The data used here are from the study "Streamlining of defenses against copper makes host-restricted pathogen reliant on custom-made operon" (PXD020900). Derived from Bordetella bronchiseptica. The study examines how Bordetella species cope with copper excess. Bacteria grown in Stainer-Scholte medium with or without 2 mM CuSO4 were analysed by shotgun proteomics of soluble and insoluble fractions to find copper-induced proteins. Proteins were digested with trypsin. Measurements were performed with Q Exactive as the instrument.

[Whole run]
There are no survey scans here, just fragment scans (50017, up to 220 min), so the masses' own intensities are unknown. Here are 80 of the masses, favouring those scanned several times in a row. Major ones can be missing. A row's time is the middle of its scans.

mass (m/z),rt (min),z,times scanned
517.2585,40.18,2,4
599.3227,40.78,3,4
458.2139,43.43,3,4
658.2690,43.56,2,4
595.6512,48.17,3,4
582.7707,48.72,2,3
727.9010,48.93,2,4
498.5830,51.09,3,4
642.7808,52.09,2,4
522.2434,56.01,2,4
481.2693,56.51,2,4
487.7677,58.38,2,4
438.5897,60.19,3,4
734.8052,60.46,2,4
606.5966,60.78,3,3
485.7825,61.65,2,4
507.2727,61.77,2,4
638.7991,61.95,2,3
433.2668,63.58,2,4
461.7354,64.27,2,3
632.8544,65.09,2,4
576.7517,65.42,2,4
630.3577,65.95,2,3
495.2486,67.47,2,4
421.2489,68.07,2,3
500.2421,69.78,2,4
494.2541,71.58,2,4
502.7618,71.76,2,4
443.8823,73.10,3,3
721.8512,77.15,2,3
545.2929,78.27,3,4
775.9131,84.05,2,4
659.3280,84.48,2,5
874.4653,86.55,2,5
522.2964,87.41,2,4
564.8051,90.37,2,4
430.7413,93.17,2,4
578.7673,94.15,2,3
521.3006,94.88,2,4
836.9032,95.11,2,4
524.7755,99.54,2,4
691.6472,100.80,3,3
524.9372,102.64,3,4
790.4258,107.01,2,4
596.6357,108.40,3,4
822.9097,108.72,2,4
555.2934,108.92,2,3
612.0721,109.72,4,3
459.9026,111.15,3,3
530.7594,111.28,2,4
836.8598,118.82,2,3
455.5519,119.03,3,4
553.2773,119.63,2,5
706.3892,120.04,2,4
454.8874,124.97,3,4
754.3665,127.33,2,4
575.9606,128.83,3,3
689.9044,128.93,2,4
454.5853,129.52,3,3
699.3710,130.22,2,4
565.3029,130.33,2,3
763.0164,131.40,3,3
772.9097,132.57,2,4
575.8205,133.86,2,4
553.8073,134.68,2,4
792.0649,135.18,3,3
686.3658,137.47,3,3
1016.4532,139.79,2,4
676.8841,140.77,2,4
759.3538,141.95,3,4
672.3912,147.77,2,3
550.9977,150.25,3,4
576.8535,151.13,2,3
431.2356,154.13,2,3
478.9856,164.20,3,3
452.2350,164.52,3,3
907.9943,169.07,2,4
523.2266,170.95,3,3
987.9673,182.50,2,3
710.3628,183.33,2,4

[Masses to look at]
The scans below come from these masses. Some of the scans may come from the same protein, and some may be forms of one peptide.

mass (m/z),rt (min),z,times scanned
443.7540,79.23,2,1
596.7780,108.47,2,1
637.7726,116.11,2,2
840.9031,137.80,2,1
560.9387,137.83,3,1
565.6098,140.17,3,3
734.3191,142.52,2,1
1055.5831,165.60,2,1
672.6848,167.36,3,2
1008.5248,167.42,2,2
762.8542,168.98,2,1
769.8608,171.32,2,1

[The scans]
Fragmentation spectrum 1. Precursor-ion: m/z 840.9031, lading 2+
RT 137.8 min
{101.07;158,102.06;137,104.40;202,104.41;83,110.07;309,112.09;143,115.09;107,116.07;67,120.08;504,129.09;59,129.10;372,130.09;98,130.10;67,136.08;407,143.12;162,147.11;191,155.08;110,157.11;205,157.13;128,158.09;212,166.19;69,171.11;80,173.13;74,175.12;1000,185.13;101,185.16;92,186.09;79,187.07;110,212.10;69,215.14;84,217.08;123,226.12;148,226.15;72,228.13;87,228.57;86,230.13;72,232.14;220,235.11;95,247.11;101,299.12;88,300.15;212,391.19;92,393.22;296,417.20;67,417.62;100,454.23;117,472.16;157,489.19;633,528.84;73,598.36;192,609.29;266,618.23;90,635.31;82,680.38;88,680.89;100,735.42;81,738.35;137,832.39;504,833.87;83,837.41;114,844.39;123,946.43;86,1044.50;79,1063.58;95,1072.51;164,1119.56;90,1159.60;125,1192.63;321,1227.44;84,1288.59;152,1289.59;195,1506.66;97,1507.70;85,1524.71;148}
Peak labels:
  175.12 y1
  393.22 y3
  609.29 y5
  738.35 y6
  837.41 y7
  1063.58 y9
  1192.63 y10
  1524.71 y13
  489.19 b4
  618.23 b5
  844.39 b7
  1072.51 b9
  1288.59 b11
  157.11 y1-H2O
  158.09 y1-NH3
  1507.70 y13-NH3
  472.16 b4-NH3
  832.39 p-NH3++
  217.08 internal ES
  102.06 immonium E
  112.09 immonium R-NH3
  120.08 immonium F
  1289.59 b11 isotope
Best candidate: RGC[Carbamidomethyl]DELLVESEFAR, 99%

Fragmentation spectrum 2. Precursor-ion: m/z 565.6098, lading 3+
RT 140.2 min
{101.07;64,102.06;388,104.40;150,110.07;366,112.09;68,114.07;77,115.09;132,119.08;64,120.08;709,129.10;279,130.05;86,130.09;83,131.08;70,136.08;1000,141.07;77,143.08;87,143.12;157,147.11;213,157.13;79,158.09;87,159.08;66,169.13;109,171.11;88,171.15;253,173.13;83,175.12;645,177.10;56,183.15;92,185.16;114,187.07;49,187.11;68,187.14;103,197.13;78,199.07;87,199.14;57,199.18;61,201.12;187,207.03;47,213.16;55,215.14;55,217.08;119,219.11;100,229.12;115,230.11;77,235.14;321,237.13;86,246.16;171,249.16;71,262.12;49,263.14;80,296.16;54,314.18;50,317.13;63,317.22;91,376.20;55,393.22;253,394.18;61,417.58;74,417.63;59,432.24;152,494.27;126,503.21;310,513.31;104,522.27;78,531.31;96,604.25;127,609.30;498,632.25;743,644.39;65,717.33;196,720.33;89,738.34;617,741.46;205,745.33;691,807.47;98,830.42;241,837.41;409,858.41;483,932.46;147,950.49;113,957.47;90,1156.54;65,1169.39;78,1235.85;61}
Compared with scan 1, the neutral mass is about 14.02 Da heavier. Recurring here: scan 1's y1, y3, y5, y6 and y7. Shifted by that mass: that scan's b4 to 503.21, b5 to 632.25, b7 to 858.41.
Peak labels:
  175.12 y1
  246.16 y2
  393.22 y3
  522.27 y4
  609.30 y5
  738.34 y6
  837.41 y7
  950.49 y8
  503.21 b4
  632.25 b5
  745.33 b6
  858.41 b7
  158.09 y1-NH3
  376.20 y3-NH3
  720.33 y6-H2O
  1156.54 b10-NH3
  604.25 a5
  717.33 a6
  830.42 a7
  185.16 internal LV-CO
  199.07 internal ES-H2O
  213.16 internal LV
  217.08 internal ES
  219.11 internal FA
  102.06 immonium E
  112.09 immonium R-NH3
  120.08 immonium F
Best candidate: RGC[Carbamidomethyl]D[Methyl]ELLVESEFAR, 65%; R[Methyl]GC[Carbamidomethyl]DELLVESEFAR, 25%

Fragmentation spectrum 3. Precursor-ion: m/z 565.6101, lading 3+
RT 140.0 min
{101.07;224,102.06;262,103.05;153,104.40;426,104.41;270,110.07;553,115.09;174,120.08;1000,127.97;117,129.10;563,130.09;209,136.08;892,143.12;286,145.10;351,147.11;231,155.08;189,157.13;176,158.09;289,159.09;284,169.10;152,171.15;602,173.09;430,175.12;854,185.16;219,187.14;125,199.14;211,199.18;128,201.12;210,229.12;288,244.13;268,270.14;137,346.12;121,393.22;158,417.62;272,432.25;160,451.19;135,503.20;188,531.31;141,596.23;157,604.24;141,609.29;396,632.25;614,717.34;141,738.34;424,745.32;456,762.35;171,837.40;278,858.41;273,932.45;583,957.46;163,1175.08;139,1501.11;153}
Relative to scan 1, this peptide measures about 14.02 Da heavier. Recurring here: scan 1's y1, y3, y5, y6 and y7. Moved by the same mass: scan 1's b4 to 503.20, b5 to 632.25, b7 to 858.41.
Peak labels:
  175.12 y1
  393.22 y3
  609.29 y5
  738.34 y6
  837.40 y7
  503.20 b4
  632.25 b5
  745.32 b6
  858.41 b7
  158.09 y1-NH3
  717.34 a6
  346.12 internal ESE
  102.06 immonium E
  120.08 immonium F
Best candidate: RGC[Carbamidomethyl]D[Methyl]ELLVESEFAR, 60%; R[Methyl]GC[Carbamidomethyl]DELLVESEFAR, 20%

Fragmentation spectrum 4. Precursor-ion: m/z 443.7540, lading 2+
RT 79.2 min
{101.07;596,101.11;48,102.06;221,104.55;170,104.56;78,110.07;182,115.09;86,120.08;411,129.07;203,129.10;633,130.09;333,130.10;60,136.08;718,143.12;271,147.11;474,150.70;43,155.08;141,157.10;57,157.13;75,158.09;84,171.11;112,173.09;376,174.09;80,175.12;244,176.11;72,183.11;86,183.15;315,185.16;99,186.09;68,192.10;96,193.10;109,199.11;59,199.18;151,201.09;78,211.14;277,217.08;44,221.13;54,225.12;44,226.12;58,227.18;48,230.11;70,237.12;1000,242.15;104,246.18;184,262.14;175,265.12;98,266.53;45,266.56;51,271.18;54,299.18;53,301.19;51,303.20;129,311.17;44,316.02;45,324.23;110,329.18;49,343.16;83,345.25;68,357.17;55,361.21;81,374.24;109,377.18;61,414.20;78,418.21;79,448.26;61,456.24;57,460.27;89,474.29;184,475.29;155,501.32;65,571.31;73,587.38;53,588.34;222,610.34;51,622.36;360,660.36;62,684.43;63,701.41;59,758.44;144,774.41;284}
Peak labels:
  147.11 y1
  246.18 y2
  345.25 y3
  460.27 y4
  588.34 y5
  701.41 y6
  758.44 y7
  129.07 b2
  186.09 b3
  299.18 b4
  129.10 y1-H2O
  130.09 y1-NH3
  571.31 y5-NH3
  101.07 a2
  158.09 a3
  271.18 a4
  242.15 internal AGL
  343.16 internal QDV
  357.17 internal LQD
  414.20 internal GLQD
  101.11 immonium K
Best candidate: GAGLQDVVK, 99%

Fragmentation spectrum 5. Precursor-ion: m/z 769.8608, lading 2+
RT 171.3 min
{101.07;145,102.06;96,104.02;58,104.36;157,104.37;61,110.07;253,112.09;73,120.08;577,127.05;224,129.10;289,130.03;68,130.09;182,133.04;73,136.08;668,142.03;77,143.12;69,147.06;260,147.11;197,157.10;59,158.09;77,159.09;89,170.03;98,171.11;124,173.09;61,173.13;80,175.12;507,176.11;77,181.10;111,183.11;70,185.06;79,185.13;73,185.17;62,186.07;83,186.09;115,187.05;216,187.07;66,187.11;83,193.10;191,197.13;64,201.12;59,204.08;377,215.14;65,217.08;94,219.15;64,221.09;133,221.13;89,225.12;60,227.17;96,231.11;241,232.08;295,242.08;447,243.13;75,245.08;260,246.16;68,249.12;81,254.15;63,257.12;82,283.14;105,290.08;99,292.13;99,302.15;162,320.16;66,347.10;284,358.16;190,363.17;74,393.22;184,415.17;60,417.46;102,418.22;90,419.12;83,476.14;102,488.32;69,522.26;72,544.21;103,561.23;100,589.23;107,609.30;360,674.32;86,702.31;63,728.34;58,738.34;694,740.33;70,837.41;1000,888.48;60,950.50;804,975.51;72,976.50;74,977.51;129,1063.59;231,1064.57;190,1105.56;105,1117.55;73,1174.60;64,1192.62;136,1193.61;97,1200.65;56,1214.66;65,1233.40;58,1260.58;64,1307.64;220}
Compared with scan 1, the neutral mass is about 142.08 Da lighter. The peaks in common include that scan's y1, y3, y5, y6, y7, y9 and y10. Moved by the same mass: that scan's b4 to 347.10 (b3 here), b5 to 476.14 (b4 here), b7 to 702.31 (b6 here).
Peak labels:
  175.12 y1
  246.16 y2
  393.22 y3
  522.26 y4
  609.30 y5
  738.34 y6
  837.41 y7
  950.50 y8
  1063.59 y9
  1192.62 y10
  1307.64 y11
  232.08 b2
  347.10 b3
  476.14 b4
  589.23 b5
  702.31 b6
  158.09 y1-NH3
  1174.60 y10-H2O
  204.08 a2
  561.23 a5
  215.14 internal EL-CO
  217.08 internal ES
  225.12 internal EL-H2O
  227.17 internal LL
  243.13 internal EL
  245.08 internal DE
  290.08 internal C[Propionamide]D
  358.16 internal DEL
  419.12 internal C[Propionamide]DE
  102.06 immonium E
  112.09 immonium R-NH3
  120.08 immonium F
Best candidate: GC[Propionamide]DELLVESEFAR, 75%

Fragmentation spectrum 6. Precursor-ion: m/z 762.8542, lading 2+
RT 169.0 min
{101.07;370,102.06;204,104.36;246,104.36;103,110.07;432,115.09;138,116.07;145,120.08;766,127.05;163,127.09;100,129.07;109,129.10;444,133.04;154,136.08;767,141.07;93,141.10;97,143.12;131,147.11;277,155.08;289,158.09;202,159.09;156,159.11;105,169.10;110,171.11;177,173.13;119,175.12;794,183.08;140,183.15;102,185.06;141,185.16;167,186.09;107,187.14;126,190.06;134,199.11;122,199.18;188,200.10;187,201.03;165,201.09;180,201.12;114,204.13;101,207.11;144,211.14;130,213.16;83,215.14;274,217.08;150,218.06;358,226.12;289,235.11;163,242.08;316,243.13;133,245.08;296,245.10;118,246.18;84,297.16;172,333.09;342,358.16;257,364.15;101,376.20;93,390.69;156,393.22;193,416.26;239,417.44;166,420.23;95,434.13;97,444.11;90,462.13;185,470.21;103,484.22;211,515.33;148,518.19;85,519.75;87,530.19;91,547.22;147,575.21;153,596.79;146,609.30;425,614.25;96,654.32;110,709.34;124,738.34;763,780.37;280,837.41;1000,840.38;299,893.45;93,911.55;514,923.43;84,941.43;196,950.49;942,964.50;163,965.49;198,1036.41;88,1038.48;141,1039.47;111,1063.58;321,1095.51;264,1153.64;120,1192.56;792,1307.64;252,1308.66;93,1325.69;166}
Compared with scan 1, the neutral mass is about 156.10 Da lighter. Shared peaks include that scan's y1, y3, y5, y6, y7 and y9. Shifted by that mass: that scan's b4 to 333.09 (b3 here), b5 to 462.13 (b4 here).
Peak labels:
  175.12 y1
  393.22 y3
  609.30 y5
  738.34 y6
  837.41 y7
  950.49 y8
  1063.58 y9
  1307.64 y11
  654.32 y11++
  218.06 b2
  333.09 b3
  462.13 b4
  575.21 b5
  158.09 y1-NH3
  376.20 y3-NH3
  444.11 b4-H2O
  190.06 a2
  434.13 a4
  547.22 a5
  358.16 internal DEL
  364.15 internal SEF
  518.19 internal C[Carbamidomethyl]DEL
  102.06 immonium E
  120.08 immonium F
  133.04 immonium C(cam)
Best candidate: GC[Carbamidomethyl]DELLVESEFAR, 99%

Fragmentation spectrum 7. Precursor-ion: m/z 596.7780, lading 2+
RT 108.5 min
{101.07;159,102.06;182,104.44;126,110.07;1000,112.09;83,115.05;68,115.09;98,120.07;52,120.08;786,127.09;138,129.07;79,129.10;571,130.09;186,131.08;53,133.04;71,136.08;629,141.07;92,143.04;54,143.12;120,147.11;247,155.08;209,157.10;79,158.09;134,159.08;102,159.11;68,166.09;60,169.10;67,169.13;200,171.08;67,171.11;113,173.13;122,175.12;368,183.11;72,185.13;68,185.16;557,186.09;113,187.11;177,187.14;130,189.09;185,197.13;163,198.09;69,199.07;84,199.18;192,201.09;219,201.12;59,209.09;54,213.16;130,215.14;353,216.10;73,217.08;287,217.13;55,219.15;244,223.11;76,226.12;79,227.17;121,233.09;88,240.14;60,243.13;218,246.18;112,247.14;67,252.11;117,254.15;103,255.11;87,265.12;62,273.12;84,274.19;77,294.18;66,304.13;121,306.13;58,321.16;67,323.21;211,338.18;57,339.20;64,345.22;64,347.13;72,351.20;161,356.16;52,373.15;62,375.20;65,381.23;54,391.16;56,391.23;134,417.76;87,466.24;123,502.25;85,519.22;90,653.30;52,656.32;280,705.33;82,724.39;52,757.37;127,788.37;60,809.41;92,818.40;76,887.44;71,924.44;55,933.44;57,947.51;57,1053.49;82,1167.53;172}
Peak labels:
  306.13 y3
  502.25 y5
  656.32 y7
  757.37 y8
  115.05 b2
  186.09 b3
  273.12 b4
  788.37 b9
  887.44 b10
  201.09 y2-H2O
  255.11 b4-H2O
  519.22 b6-H2O
  158.09 a3
  102.06 immonium E
  136.08 immonium Y
Best candidate: GGASYTPGPVSEA, 90%
Probable co-eluting peptide: LVTGIHNEDTIEQYR, 3+, precursor 596.64. Ions: y1 175.12, b2 213.16, y2 338.18, y3 466.24, y6 809.41, y7 924.44, y9 1167.53

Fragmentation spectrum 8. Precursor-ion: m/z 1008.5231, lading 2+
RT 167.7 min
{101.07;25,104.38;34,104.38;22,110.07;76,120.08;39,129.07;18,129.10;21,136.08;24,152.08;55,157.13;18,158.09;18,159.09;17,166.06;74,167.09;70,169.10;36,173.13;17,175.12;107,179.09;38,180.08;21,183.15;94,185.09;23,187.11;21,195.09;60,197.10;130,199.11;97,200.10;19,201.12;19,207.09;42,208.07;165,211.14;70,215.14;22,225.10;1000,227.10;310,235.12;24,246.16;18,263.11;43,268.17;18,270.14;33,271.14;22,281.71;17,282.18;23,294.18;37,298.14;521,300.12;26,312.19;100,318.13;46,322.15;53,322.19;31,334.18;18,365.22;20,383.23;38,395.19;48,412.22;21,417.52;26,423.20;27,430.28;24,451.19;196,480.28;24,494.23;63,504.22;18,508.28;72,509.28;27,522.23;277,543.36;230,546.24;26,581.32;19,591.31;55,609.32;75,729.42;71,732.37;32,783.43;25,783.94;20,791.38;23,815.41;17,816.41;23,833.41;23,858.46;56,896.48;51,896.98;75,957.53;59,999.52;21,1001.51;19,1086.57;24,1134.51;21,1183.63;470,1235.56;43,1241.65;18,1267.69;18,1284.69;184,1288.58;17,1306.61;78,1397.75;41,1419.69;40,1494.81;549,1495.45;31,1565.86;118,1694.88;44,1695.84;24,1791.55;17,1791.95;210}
Peak labels:
  175.12 y1
  246.16 y2
  430.28 y4
  543.36 y5
  729.42 y7
  858.46 y8
  957.53 y9
  1086.57 y10
  1183.63 y11
  1284.69 y12
  1397.75 y13
  1494.81 y14
  1565.86 y15
  783.43 y15++
  1694.88 y16
  1791.95 y17
  896.48 y17++
  225.10 b2
  322.15 b3
  451.19 b4
  522.23 b5
  732.37 b7
  833.41 b8
  158.09 y1-NH3
  207.09 b2-H2O
  504.22 b5-H2O
  815.41 b8-H2O
  197.10 a2
  423.20 a4
  494.23 a5
  999.52 p-H2O++
  169.10 internal AP
  183.15 internal PI-CO
  199.11 internal TP
  211.14 internal PI
  215.14 internal IT
  227.10 internal PE
  235.12 internal HP
  282.18 internal API
  294.18 internal PIT-H2O
  298.14 internal PEA
  312.19 internal PIT
  383.23 internal APIT
  395.19 internal PEAP
  609.32 internal PEAPIT
  110.07 immonium H
  896.98 y17++ isotope
Best candidate: SHPEAPITPEVEADLAIAR, 99%

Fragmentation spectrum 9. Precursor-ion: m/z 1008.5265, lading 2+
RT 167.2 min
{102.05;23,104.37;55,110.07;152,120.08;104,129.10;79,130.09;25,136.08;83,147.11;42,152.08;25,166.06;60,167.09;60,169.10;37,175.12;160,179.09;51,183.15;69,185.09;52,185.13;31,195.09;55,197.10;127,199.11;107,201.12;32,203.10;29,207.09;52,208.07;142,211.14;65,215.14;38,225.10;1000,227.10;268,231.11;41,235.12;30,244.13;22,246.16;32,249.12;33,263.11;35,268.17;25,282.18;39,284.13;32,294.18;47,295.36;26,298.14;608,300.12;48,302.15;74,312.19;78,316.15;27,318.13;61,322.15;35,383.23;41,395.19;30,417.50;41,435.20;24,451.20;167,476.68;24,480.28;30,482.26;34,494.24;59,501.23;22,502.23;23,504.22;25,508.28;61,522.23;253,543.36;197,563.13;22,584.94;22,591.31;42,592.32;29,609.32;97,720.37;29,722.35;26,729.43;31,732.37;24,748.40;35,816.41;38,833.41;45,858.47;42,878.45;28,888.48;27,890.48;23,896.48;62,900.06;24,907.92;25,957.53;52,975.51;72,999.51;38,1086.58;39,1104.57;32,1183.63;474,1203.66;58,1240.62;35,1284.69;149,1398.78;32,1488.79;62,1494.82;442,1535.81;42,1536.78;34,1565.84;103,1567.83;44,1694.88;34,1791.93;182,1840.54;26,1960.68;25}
Same precursor as scan 8. The peaks in common include scan 8's y10, y11, y12, y14, y15, y16, y17 and y17++.
Peak labels:
  175.12 y1
  246.16 y2
  543.36 y5
  729.43 y7
  858.47 y8
  957.53 y9
  1086.58 y10
  1183.63 y11
  592.32 y11++
  1284.69 y12
  1494.82 y14
  1565.84 y15
  1694.88 y16
  1791.93 y17
  896.48 y17++
  225.10 b2
  322.15 b3
  451.20 b4
  522.23 b5
  732.37 b7
  833.41 b8
  207.09 b2-H2O
  504.22 b5-H2O
  197.10 a2
  494.24 a5
  999.51 p-H2O++
  169.10 internal AP
  183.15 internal PI-CO
  185.13 internal LA
  199.11 internal TP
  211.14 internal PI
  215.14 internal IT
  227.10 internal PE
  235.12 internal HP
  282.18 internal API
  294.18 internal PIT-H2O
  298.14 internal PEA
  312.19 internal PIT
  383.23 internal APIT
  395.19 internal PEAP
  435.20 internal HPEA
  508.28 internal PEAPI
  609.32 internal PEAPIT
  102.05 immonium E
  110.07 immonium H
Best candidate: SHPEAPITPEVEADLAIAR, 99%

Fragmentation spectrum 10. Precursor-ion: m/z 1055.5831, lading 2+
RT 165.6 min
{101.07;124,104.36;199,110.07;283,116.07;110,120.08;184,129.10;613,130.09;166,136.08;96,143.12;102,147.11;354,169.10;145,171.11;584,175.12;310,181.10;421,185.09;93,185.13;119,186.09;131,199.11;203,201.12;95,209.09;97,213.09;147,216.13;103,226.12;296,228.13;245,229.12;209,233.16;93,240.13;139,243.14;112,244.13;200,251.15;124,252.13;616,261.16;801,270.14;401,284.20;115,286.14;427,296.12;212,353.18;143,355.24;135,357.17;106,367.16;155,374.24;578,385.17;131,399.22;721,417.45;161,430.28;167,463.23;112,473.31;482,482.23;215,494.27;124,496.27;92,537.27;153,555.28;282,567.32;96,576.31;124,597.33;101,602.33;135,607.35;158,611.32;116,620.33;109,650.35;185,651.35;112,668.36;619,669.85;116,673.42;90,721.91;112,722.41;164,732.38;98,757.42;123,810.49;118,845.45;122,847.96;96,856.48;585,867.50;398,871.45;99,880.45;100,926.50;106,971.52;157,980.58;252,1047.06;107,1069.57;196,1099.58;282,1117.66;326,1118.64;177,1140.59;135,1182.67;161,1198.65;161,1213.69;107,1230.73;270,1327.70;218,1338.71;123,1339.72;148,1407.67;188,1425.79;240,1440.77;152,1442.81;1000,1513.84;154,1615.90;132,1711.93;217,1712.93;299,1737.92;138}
Peak labels:
  147.11 y1
  261.16 y2
  374.24 y3
  473.31 y4
  673.42 y6
  810.49 y7
  867.50 y8
  980.58 y9
  1230.73 y11
  1442.81 y13
  721.91 y13++
  1513.84 y14
  757.42 y14++
  1711.93 y16
  856.48 y16++
  171.11 b2
  284.20 b3
  399.22 b4
  597.33 b6
  668.36 b7
  880.45 b9
  129.10 y1-H2O
  130.09 y1-NH3
  243.14 y2-H2O
  244.13 y2-NH3
  1213.69 y11-NH3
  607.35 y11-NH3++
  1425.79 y13-NH3
  847.96 y16-NH3++
  650.35 b7-H2O
  143.12 a2
  1047.06 p-NH3++
  169.10 internal AP
  181.10 internal PT-H2O
  185.09 internal DP-CO
  199.11 internal PT
  201.12 internal TV
  213.09 internal DP
  228.13 internal LN
  229.12 internal LD
  251.15 internal IH
  252.13 internal PTA-H2O
  270.14 internal PTA
  286.14 internal GLD
  385.17 internal DPTA
  463.23 internal PDIH
  482.23 internal PTAPD
  110.07 immonium H
  722.41 y13++ isotope
  1712.93 y16 isotope
Best candidate: LGLDPTAPDIHLGHTVVLNK, 99%

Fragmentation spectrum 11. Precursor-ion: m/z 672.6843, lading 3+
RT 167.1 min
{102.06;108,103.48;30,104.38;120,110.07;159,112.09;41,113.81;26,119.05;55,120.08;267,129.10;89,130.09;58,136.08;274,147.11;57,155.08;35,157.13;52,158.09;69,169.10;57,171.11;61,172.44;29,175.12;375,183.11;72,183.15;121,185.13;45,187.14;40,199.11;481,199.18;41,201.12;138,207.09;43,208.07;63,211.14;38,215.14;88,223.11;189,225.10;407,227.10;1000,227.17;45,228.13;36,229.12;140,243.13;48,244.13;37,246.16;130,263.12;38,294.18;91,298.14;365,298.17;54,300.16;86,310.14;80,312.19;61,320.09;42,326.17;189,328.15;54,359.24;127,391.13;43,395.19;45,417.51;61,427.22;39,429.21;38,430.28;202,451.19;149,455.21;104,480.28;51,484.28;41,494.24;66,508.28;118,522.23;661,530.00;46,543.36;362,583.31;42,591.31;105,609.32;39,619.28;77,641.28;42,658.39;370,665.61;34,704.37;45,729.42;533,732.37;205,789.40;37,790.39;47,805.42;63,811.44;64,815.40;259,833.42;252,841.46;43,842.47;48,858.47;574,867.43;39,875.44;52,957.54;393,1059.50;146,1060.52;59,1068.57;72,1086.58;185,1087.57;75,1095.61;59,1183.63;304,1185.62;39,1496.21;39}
The same neutral mass as scan 8, in a different charge state. Recurring here: scan 8's y2, y4, y5, y7, y8, y9, y10 and y11.
Peak labels:
  175.12 y1
  246.16 y2
  359.24 y3
  430.28 y4
  543.36 y5
  658.39 y6
  729.42 y7
  858.47 y8
  957.54 y9
  1086.58 y10
  1183.63 y11
  225.10 b2
  451.19 b4
  522.23 b5
  619.28 b6
  310.14 b6++
  732.37 b7
  833.42 b8
  1059.50 b10
  158.09 y1-NH3
  1068.57 y10-H2O
  583.31 y11-H2O++
  207.09 b2-H2O
  815.40 b8-H2O
  494.24 a5
  704.37 a7
  805.42 a8
  157.13 internal LA-CO
  169.10 internal AP
  171.11 internal TP-CO
  183.15 internal PI-CO
  185.13 internal LA
  187.14 internal IT-CO
  199.11 internal TP
  201.12 internal EV-CO
  211.14 internal PI
  215.14 internal IT
  227.10 internal PE
  229.12 internal EV
  294.18 internal PIT-H2O
  298.14 internal PEA
  300.16 internal VEA
  312.19 internal PIT
  326.17 internal PEV
  328.15 internal TPE
  395.19 internal PEAP
  427.22 internal TPEV
  455.21 internal PEVE
  508.28 internal PEAPI
  609.32 internal PEAPIT
  641.28 internal PEVEAD
  102.06 immonium E
  110.07 immonium H
  112.09 immonium R-NH3
Best candidate: SHPEAPITPEVEADLAIAR, 99%

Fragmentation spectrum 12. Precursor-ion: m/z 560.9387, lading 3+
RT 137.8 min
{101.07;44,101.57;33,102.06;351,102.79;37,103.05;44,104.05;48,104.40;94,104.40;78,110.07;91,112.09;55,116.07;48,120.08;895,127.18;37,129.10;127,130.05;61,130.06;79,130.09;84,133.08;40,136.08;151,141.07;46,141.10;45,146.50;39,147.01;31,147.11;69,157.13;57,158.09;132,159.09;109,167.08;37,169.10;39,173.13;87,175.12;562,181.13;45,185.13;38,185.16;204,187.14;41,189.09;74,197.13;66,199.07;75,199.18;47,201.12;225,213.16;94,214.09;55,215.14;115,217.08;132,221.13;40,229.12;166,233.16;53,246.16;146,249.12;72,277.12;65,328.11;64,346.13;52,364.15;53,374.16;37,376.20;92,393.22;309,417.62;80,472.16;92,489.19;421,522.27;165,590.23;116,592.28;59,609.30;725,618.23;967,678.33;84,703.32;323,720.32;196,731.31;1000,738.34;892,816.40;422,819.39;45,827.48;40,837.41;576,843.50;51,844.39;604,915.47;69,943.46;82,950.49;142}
The same neutral mass as scan 1, in a different charge state and at about the same time. Shared peaks include that scan's b4, b5, b7, y1, y3, y5, y6 and y7.
Peak labels:
  175.12 y1
  246.16 y2
  393.22 y3
  522.27 y4
  609.30 y5
  738.34 y6
  837.41 y7
  950.49 y8
  374.16 b3
  489.19 b4
  618.23 b5
  731.31 b6
  844.39 b7
  943.46 b8
  158.09 y1-NH3
  376.20 y3-NH3
  592.28 y5-NH3
  720.32 y6-H2O
  819.39 y7-H2O
  472.16 b4-NH3
  590.23 a5
  703.32 a6
  816.40 a7
  915.47 a8
  185.16 internal LV-CO
  189.09 internal ES-CO
  199.07 internal ES-H2O
  201.12 internal VE-CO
  213.16 internal LV
  217.08 internal ES
  229.12 internal VE
  249.12 internal EF-CO
  277.12 internal EF
  328.11 internal ESE-H2O
  346.13 internal ESE
  364.15 internal SEF
  102.06 immonium E
  112.09 immonium R-NH3
  120.08 immonium F
Best candidate: RGC[Carbamidomethyl]DELLVESEFAR, 99%

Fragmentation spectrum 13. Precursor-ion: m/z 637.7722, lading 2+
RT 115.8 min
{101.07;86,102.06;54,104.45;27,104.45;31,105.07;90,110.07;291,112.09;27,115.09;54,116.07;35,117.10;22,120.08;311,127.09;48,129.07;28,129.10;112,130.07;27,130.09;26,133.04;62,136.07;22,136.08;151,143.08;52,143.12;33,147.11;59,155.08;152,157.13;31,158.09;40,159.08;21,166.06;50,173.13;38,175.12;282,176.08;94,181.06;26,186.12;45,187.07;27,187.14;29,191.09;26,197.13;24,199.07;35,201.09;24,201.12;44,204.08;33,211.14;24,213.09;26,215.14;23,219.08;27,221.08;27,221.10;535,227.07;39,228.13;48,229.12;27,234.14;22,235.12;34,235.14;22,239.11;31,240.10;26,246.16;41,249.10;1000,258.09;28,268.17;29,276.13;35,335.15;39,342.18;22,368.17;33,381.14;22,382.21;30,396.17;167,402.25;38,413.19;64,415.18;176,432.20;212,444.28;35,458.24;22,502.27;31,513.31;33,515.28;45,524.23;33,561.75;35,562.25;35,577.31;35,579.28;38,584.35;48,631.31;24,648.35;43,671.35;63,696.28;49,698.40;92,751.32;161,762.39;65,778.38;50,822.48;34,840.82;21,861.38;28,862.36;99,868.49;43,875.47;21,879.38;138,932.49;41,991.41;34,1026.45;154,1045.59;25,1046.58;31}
Peak labels:
  175.12 y1
  335.15 y2
  432.20 y3
  579.28 y4
  751.32 y6
  879.38 y7
  1026.45 y8
  249.10 b2
  396.17 b3
  524.23 b4
  696.28 b6
  158.09 y1-NH3
  415.18 y3-NH3
  562.25 y4-NH3
  862.36 y7-NH3
  221.10 a2
  368.17 a3
  258.09 internal PC[Carbamidomethyl]
  276.13 internal FQ
  413.19 internal HFQ
  101.07 immonium Q
  110.07 immonium H
  112.09 immonium R-NH3
  120.08 immonium F
  133.04 immonium C(cam)
Best candidate: [Gln->pyro-Glu]-QHFQDGFPC[Carbamidomethyl]R, 99%

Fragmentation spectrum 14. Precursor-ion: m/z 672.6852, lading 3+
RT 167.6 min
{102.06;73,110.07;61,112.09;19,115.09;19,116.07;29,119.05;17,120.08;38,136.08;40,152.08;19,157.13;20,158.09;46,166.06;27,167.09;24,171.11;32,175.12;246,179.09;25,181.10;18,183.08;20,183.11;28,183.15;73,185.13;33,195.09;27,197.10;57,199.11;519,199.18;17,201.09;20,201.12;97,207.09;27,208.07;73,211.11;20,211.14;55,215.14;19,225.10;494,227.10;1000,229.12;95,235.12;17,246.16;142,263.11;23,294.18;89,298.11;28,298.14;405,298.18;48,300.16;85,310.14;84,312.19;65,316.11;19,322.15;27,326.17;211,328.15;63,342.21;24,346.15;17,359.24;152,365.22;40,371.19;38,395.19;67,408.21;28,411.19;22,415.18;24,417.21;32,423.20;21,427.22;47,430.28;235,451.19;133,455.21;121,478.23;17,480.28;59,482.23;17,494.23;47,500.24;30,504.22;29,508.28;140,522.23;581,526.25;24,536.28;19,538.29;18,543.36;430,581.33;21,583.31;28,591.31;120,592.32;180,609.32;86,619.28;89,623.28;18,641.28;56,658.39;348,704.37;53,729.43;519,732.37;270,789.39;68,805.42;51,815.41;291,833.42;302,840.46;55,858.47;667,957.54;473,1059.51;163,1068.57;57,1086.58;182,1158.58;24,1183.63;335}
The same neutral mass as scan 8, in a different charge state and at about the same time. Shared peaks include that scan's y2, y4, y5, y7, y8, y9, y10 and y11.
Peak labels:
  175.12 y1
  246.16 y2
  359.24 y3
  430.28 y4
  543.36 y5
  658.39 y6
  729.43 y7
  365.22 y7++
  858.47 y8
  957.54 y9
  1086.58 y10
  1183.63 y11
  592.32 y11++
  225.10 b2
  322.15 b3
  451.19 b4
  522.23 b5
  619.28 b6
  310.14 b6++
  732.37 b7
  833.42 b8
  417.21 b8++
  1059.51 b10
  1158.58 b11
  158.09 y1-NH3
  342.21 y3-NH3
  840.46 y8-H2O
  1068.57 y10-H2O
  583.31 y11-H2O++
  207.09 b2-H2O
  504.22 b5-H2O
  815.41 b8-H2O
  408.21 b8-H2O++
  197.10 a2
  423.20 a4
  494.23 a5
  704.37 a7
  805.42 a8
  157.13 internal LA-CO
  171.11 internal TP-CO
  181.10 internal TP-H2O
  183.08 internal EA-H2O
  183.15 internal PI-CO
  185.13 internal LA
  199.11 internal TP
  201.09 internal EA
  211.14 internal PI
  215.14 internal IT
  227.10 internal PE
  235.12 internal HP
  294.18 internal PIT-H2O
  298.11 internal EAD-H2O
  298.14 internal PEA
  300.16 internal VEA
  312.19 internal PIT
  316.11 internal EAD
  326.17 internal PEV
  328.15 internal TPE
  371.19 internal ADLA
  395.19 internal PEAP
  415.18 internal VEAD
  427.22 internal TPEV
  455.21 internal PEVE
  508.28 internal PEAPI
  526.25 internal PEVEA
  538.29 internal PITPE
  609.32 internal PEAPIT
  641.28 internal PEVEAD
  102.06 immonium E
  110.07 immonium H
  112.09 immonium R-NH3
Best candidate: SHPEAPITPEVEADLAIAR, 99%

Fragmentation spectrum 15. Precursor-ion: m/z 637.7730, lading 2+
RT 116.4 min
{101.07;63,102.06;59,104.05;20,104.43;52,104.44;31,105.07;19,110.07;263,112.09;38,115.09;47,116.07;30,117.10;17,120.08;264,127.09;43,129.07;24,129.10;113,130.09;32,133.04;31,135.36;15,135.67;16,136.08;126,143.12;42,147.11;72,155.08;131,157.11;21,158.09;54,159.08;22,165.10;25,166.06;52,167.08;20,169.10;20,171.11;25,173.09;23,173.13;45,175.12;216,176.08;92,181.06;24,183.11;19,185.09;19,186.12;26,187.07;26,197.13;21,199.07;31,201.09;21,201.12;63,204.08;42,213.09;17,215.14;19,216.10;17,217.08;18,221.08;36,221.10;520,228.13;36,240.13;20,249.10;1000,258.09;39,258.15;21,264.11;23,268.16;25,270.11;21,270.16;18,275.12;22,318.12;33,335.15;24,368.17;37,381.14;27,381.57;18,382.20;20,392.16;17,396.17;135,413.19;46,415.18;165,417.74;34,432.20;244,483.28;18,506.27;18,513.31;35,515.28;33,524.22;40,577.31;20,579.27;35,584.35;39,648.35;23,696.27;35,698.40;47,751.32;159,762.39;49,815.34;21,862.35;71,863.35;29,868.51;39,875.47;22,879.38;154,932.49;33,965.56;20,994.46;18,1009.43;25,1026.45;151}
The same precursor as scan 13. Recurring here: scan 13's b6, y1, y2, y3, y4, y6, y7 and y8.
Peak labels:
  175.12 y1
  335.15 y2
  432.20 y3
  579.27 y4
  751.32 y6
  879.38 y7
  1026.45 y8
  249.10 b2
  396.17 b3
  524.22 b4
  696.27 b6
  157.11 y1-H2O
  158.09 y1-NH3
  318.12 y2-NH3
  415.18 y3-NH3
  862.35 y7-NH3
  1009.43 y8-NH3
  221.10 a2
  368.17 a3
  258.09 internal PC[Carbamidomethyl]
  413.19 internal HFQ
  101.07 immonium Q
  110.07 immonium H
  112.09 immonium R-NH3
  120.08 immonium F
  133.04 immonium C(cam)
Best candidate: [Gln->pyro-Glu]-QHFQDGFPC[Carbamidomethyl]R, 99%

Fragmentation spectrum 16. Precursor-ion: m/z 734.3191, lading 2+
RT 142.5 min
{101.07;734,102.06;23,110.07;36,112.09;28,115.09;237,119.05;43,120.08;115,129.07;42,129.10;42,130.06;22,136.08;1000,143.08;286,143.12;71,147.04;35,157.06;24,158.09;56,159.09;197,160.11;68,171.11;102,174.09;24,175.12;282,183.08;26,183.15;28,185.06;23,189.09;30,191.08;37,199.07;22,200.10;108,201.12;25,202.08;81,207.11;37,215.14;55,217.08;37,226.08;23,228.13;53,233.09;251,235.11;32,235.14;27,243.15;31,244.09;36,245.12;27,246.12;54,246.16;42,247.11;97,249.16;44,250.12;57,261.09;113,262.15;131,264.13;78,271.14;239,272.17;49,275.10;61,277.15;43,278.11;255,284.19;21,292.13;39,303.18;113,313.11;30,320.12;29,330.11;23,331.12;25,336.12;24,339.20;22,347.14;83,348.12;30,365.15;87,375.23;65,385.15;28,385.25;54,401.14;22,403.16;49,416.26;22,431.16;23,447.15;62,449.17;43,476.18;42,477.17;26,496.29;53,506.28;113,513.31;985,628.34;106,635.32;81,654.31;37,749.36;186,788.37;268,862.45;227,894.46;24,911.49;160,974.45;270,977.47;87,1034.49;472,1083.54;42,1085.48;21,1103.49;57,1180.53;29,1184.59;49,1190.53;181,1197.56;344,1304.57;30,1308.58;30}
Peak labels:
  175.12 y1
  246.16 y2
  303.18 y3
  416.26 y4
  513.31 y5
  628.34 y6
  788.37 y7
  974.45 y8
  1103.49 y9
  1190.53 y10
  1304.57 y11
  278.11 b2
  365.15 b3
  158.09 y1-NH3
  496.29 y5-NH3
  1085.48 y9-H2O
  261.09 b2-NH3
  347.14 b3-H2O
  348.12 b3-NH3
  476.18 b4-H2O
  477.17 b4-NH3
  250.12 a2
  101.07 internal GA-CO
  129.07 internal GA
  143.12 internal LG-CO
  171.11 internal LG
  174.09 internal NS-CO
  189.09 internal SE-CO
  199.07 internal SE-H2O
  202.08 internal NS
  217.08 internal SE
  313.11 internal NSE-H2O
  331.12 internal NSE
  339.20 internal PLGA
  385.15 internal SEW-H2O
  403.16 internal SEW
  102.06 immonium E
  112.09 immonium R-NH3
  136.08 immonium Y
  159.09 immonium W
Best candidate: YNSEWC[Carbamidomethyl]DPLGAR, 99%
Probable co-eluting peptide: AAQYGDLNEMISR, 2+, precursor 734.35. Ions: b2 143.08, y2 262.15, b3 271.14, y3 375.23, y4 506.28, y5 635.32, y6 749.36, y7 862.45, y8 977.47, y9 1034.49, y10 1197.56

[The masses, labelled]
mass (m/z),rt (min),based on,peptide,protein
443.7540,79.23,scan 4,GAGLQDVVK,Reactive intermediate/imine deaminase (A0ABR4REW1)
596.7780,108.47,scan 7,GGASYTPGPVSEA,Reactive intermediate/imine deaminase (A0ABR4REW1)
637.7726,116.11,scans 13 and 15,[Gln->pyro-Glu]-QHFQDGFPC[Carbamidomethyl]R,Reactive intermediate/imine deaminase (A0ABR4REW1)
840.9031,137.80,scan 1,RGC[Carbamidomethyl]DELLVESEFAR,tyrS
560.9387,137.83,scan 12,RGC[Carbamidomethyl]DELLVESEFAR,tyrS
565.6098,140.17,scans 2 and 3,RGC[Carbamidomethyl]D[Methyl]ELLVESEFAR (site uncertain),tyrS
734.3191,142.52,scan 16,YNSEWC[Carbamidomethyl]DPLGAR,tyrS
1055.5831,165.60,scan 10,LGLDPTAPDIHLGHTVVLNK,tyrS
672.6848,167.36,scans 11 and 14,SHPEAPITPEVEADLAIAR,tyrS
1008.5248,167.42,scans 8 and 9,SHPEAPITPEVEADLAIAR,tyrS
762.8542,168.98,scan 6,GC[Carbamidomethyl]DELLVESEFAR,tyrS
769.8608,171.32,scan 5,GC[Propionamide]DELLVESEFAR (uncertain),"tyrS, if the peptide is right"

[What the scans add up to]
- Scans 1, 2, 3, 6, 8, 9, 10, 11, 12, 14 and 16: 5 peptides of Tyrosine--tRNA ligase (tyrS, Q7WFD0). These scans cover residues 2-34, 50-69 and 133-144 of its 409 residues. Scan 5 may belong here too.
- Scans 4, 7, 13 and 15: 3 peptides of Reactive intermediate/imine deaminase (L490_2625, A0ABR4REW1). These scans cover residues 63-71, 91-100 and 128-140 of its 140 residues.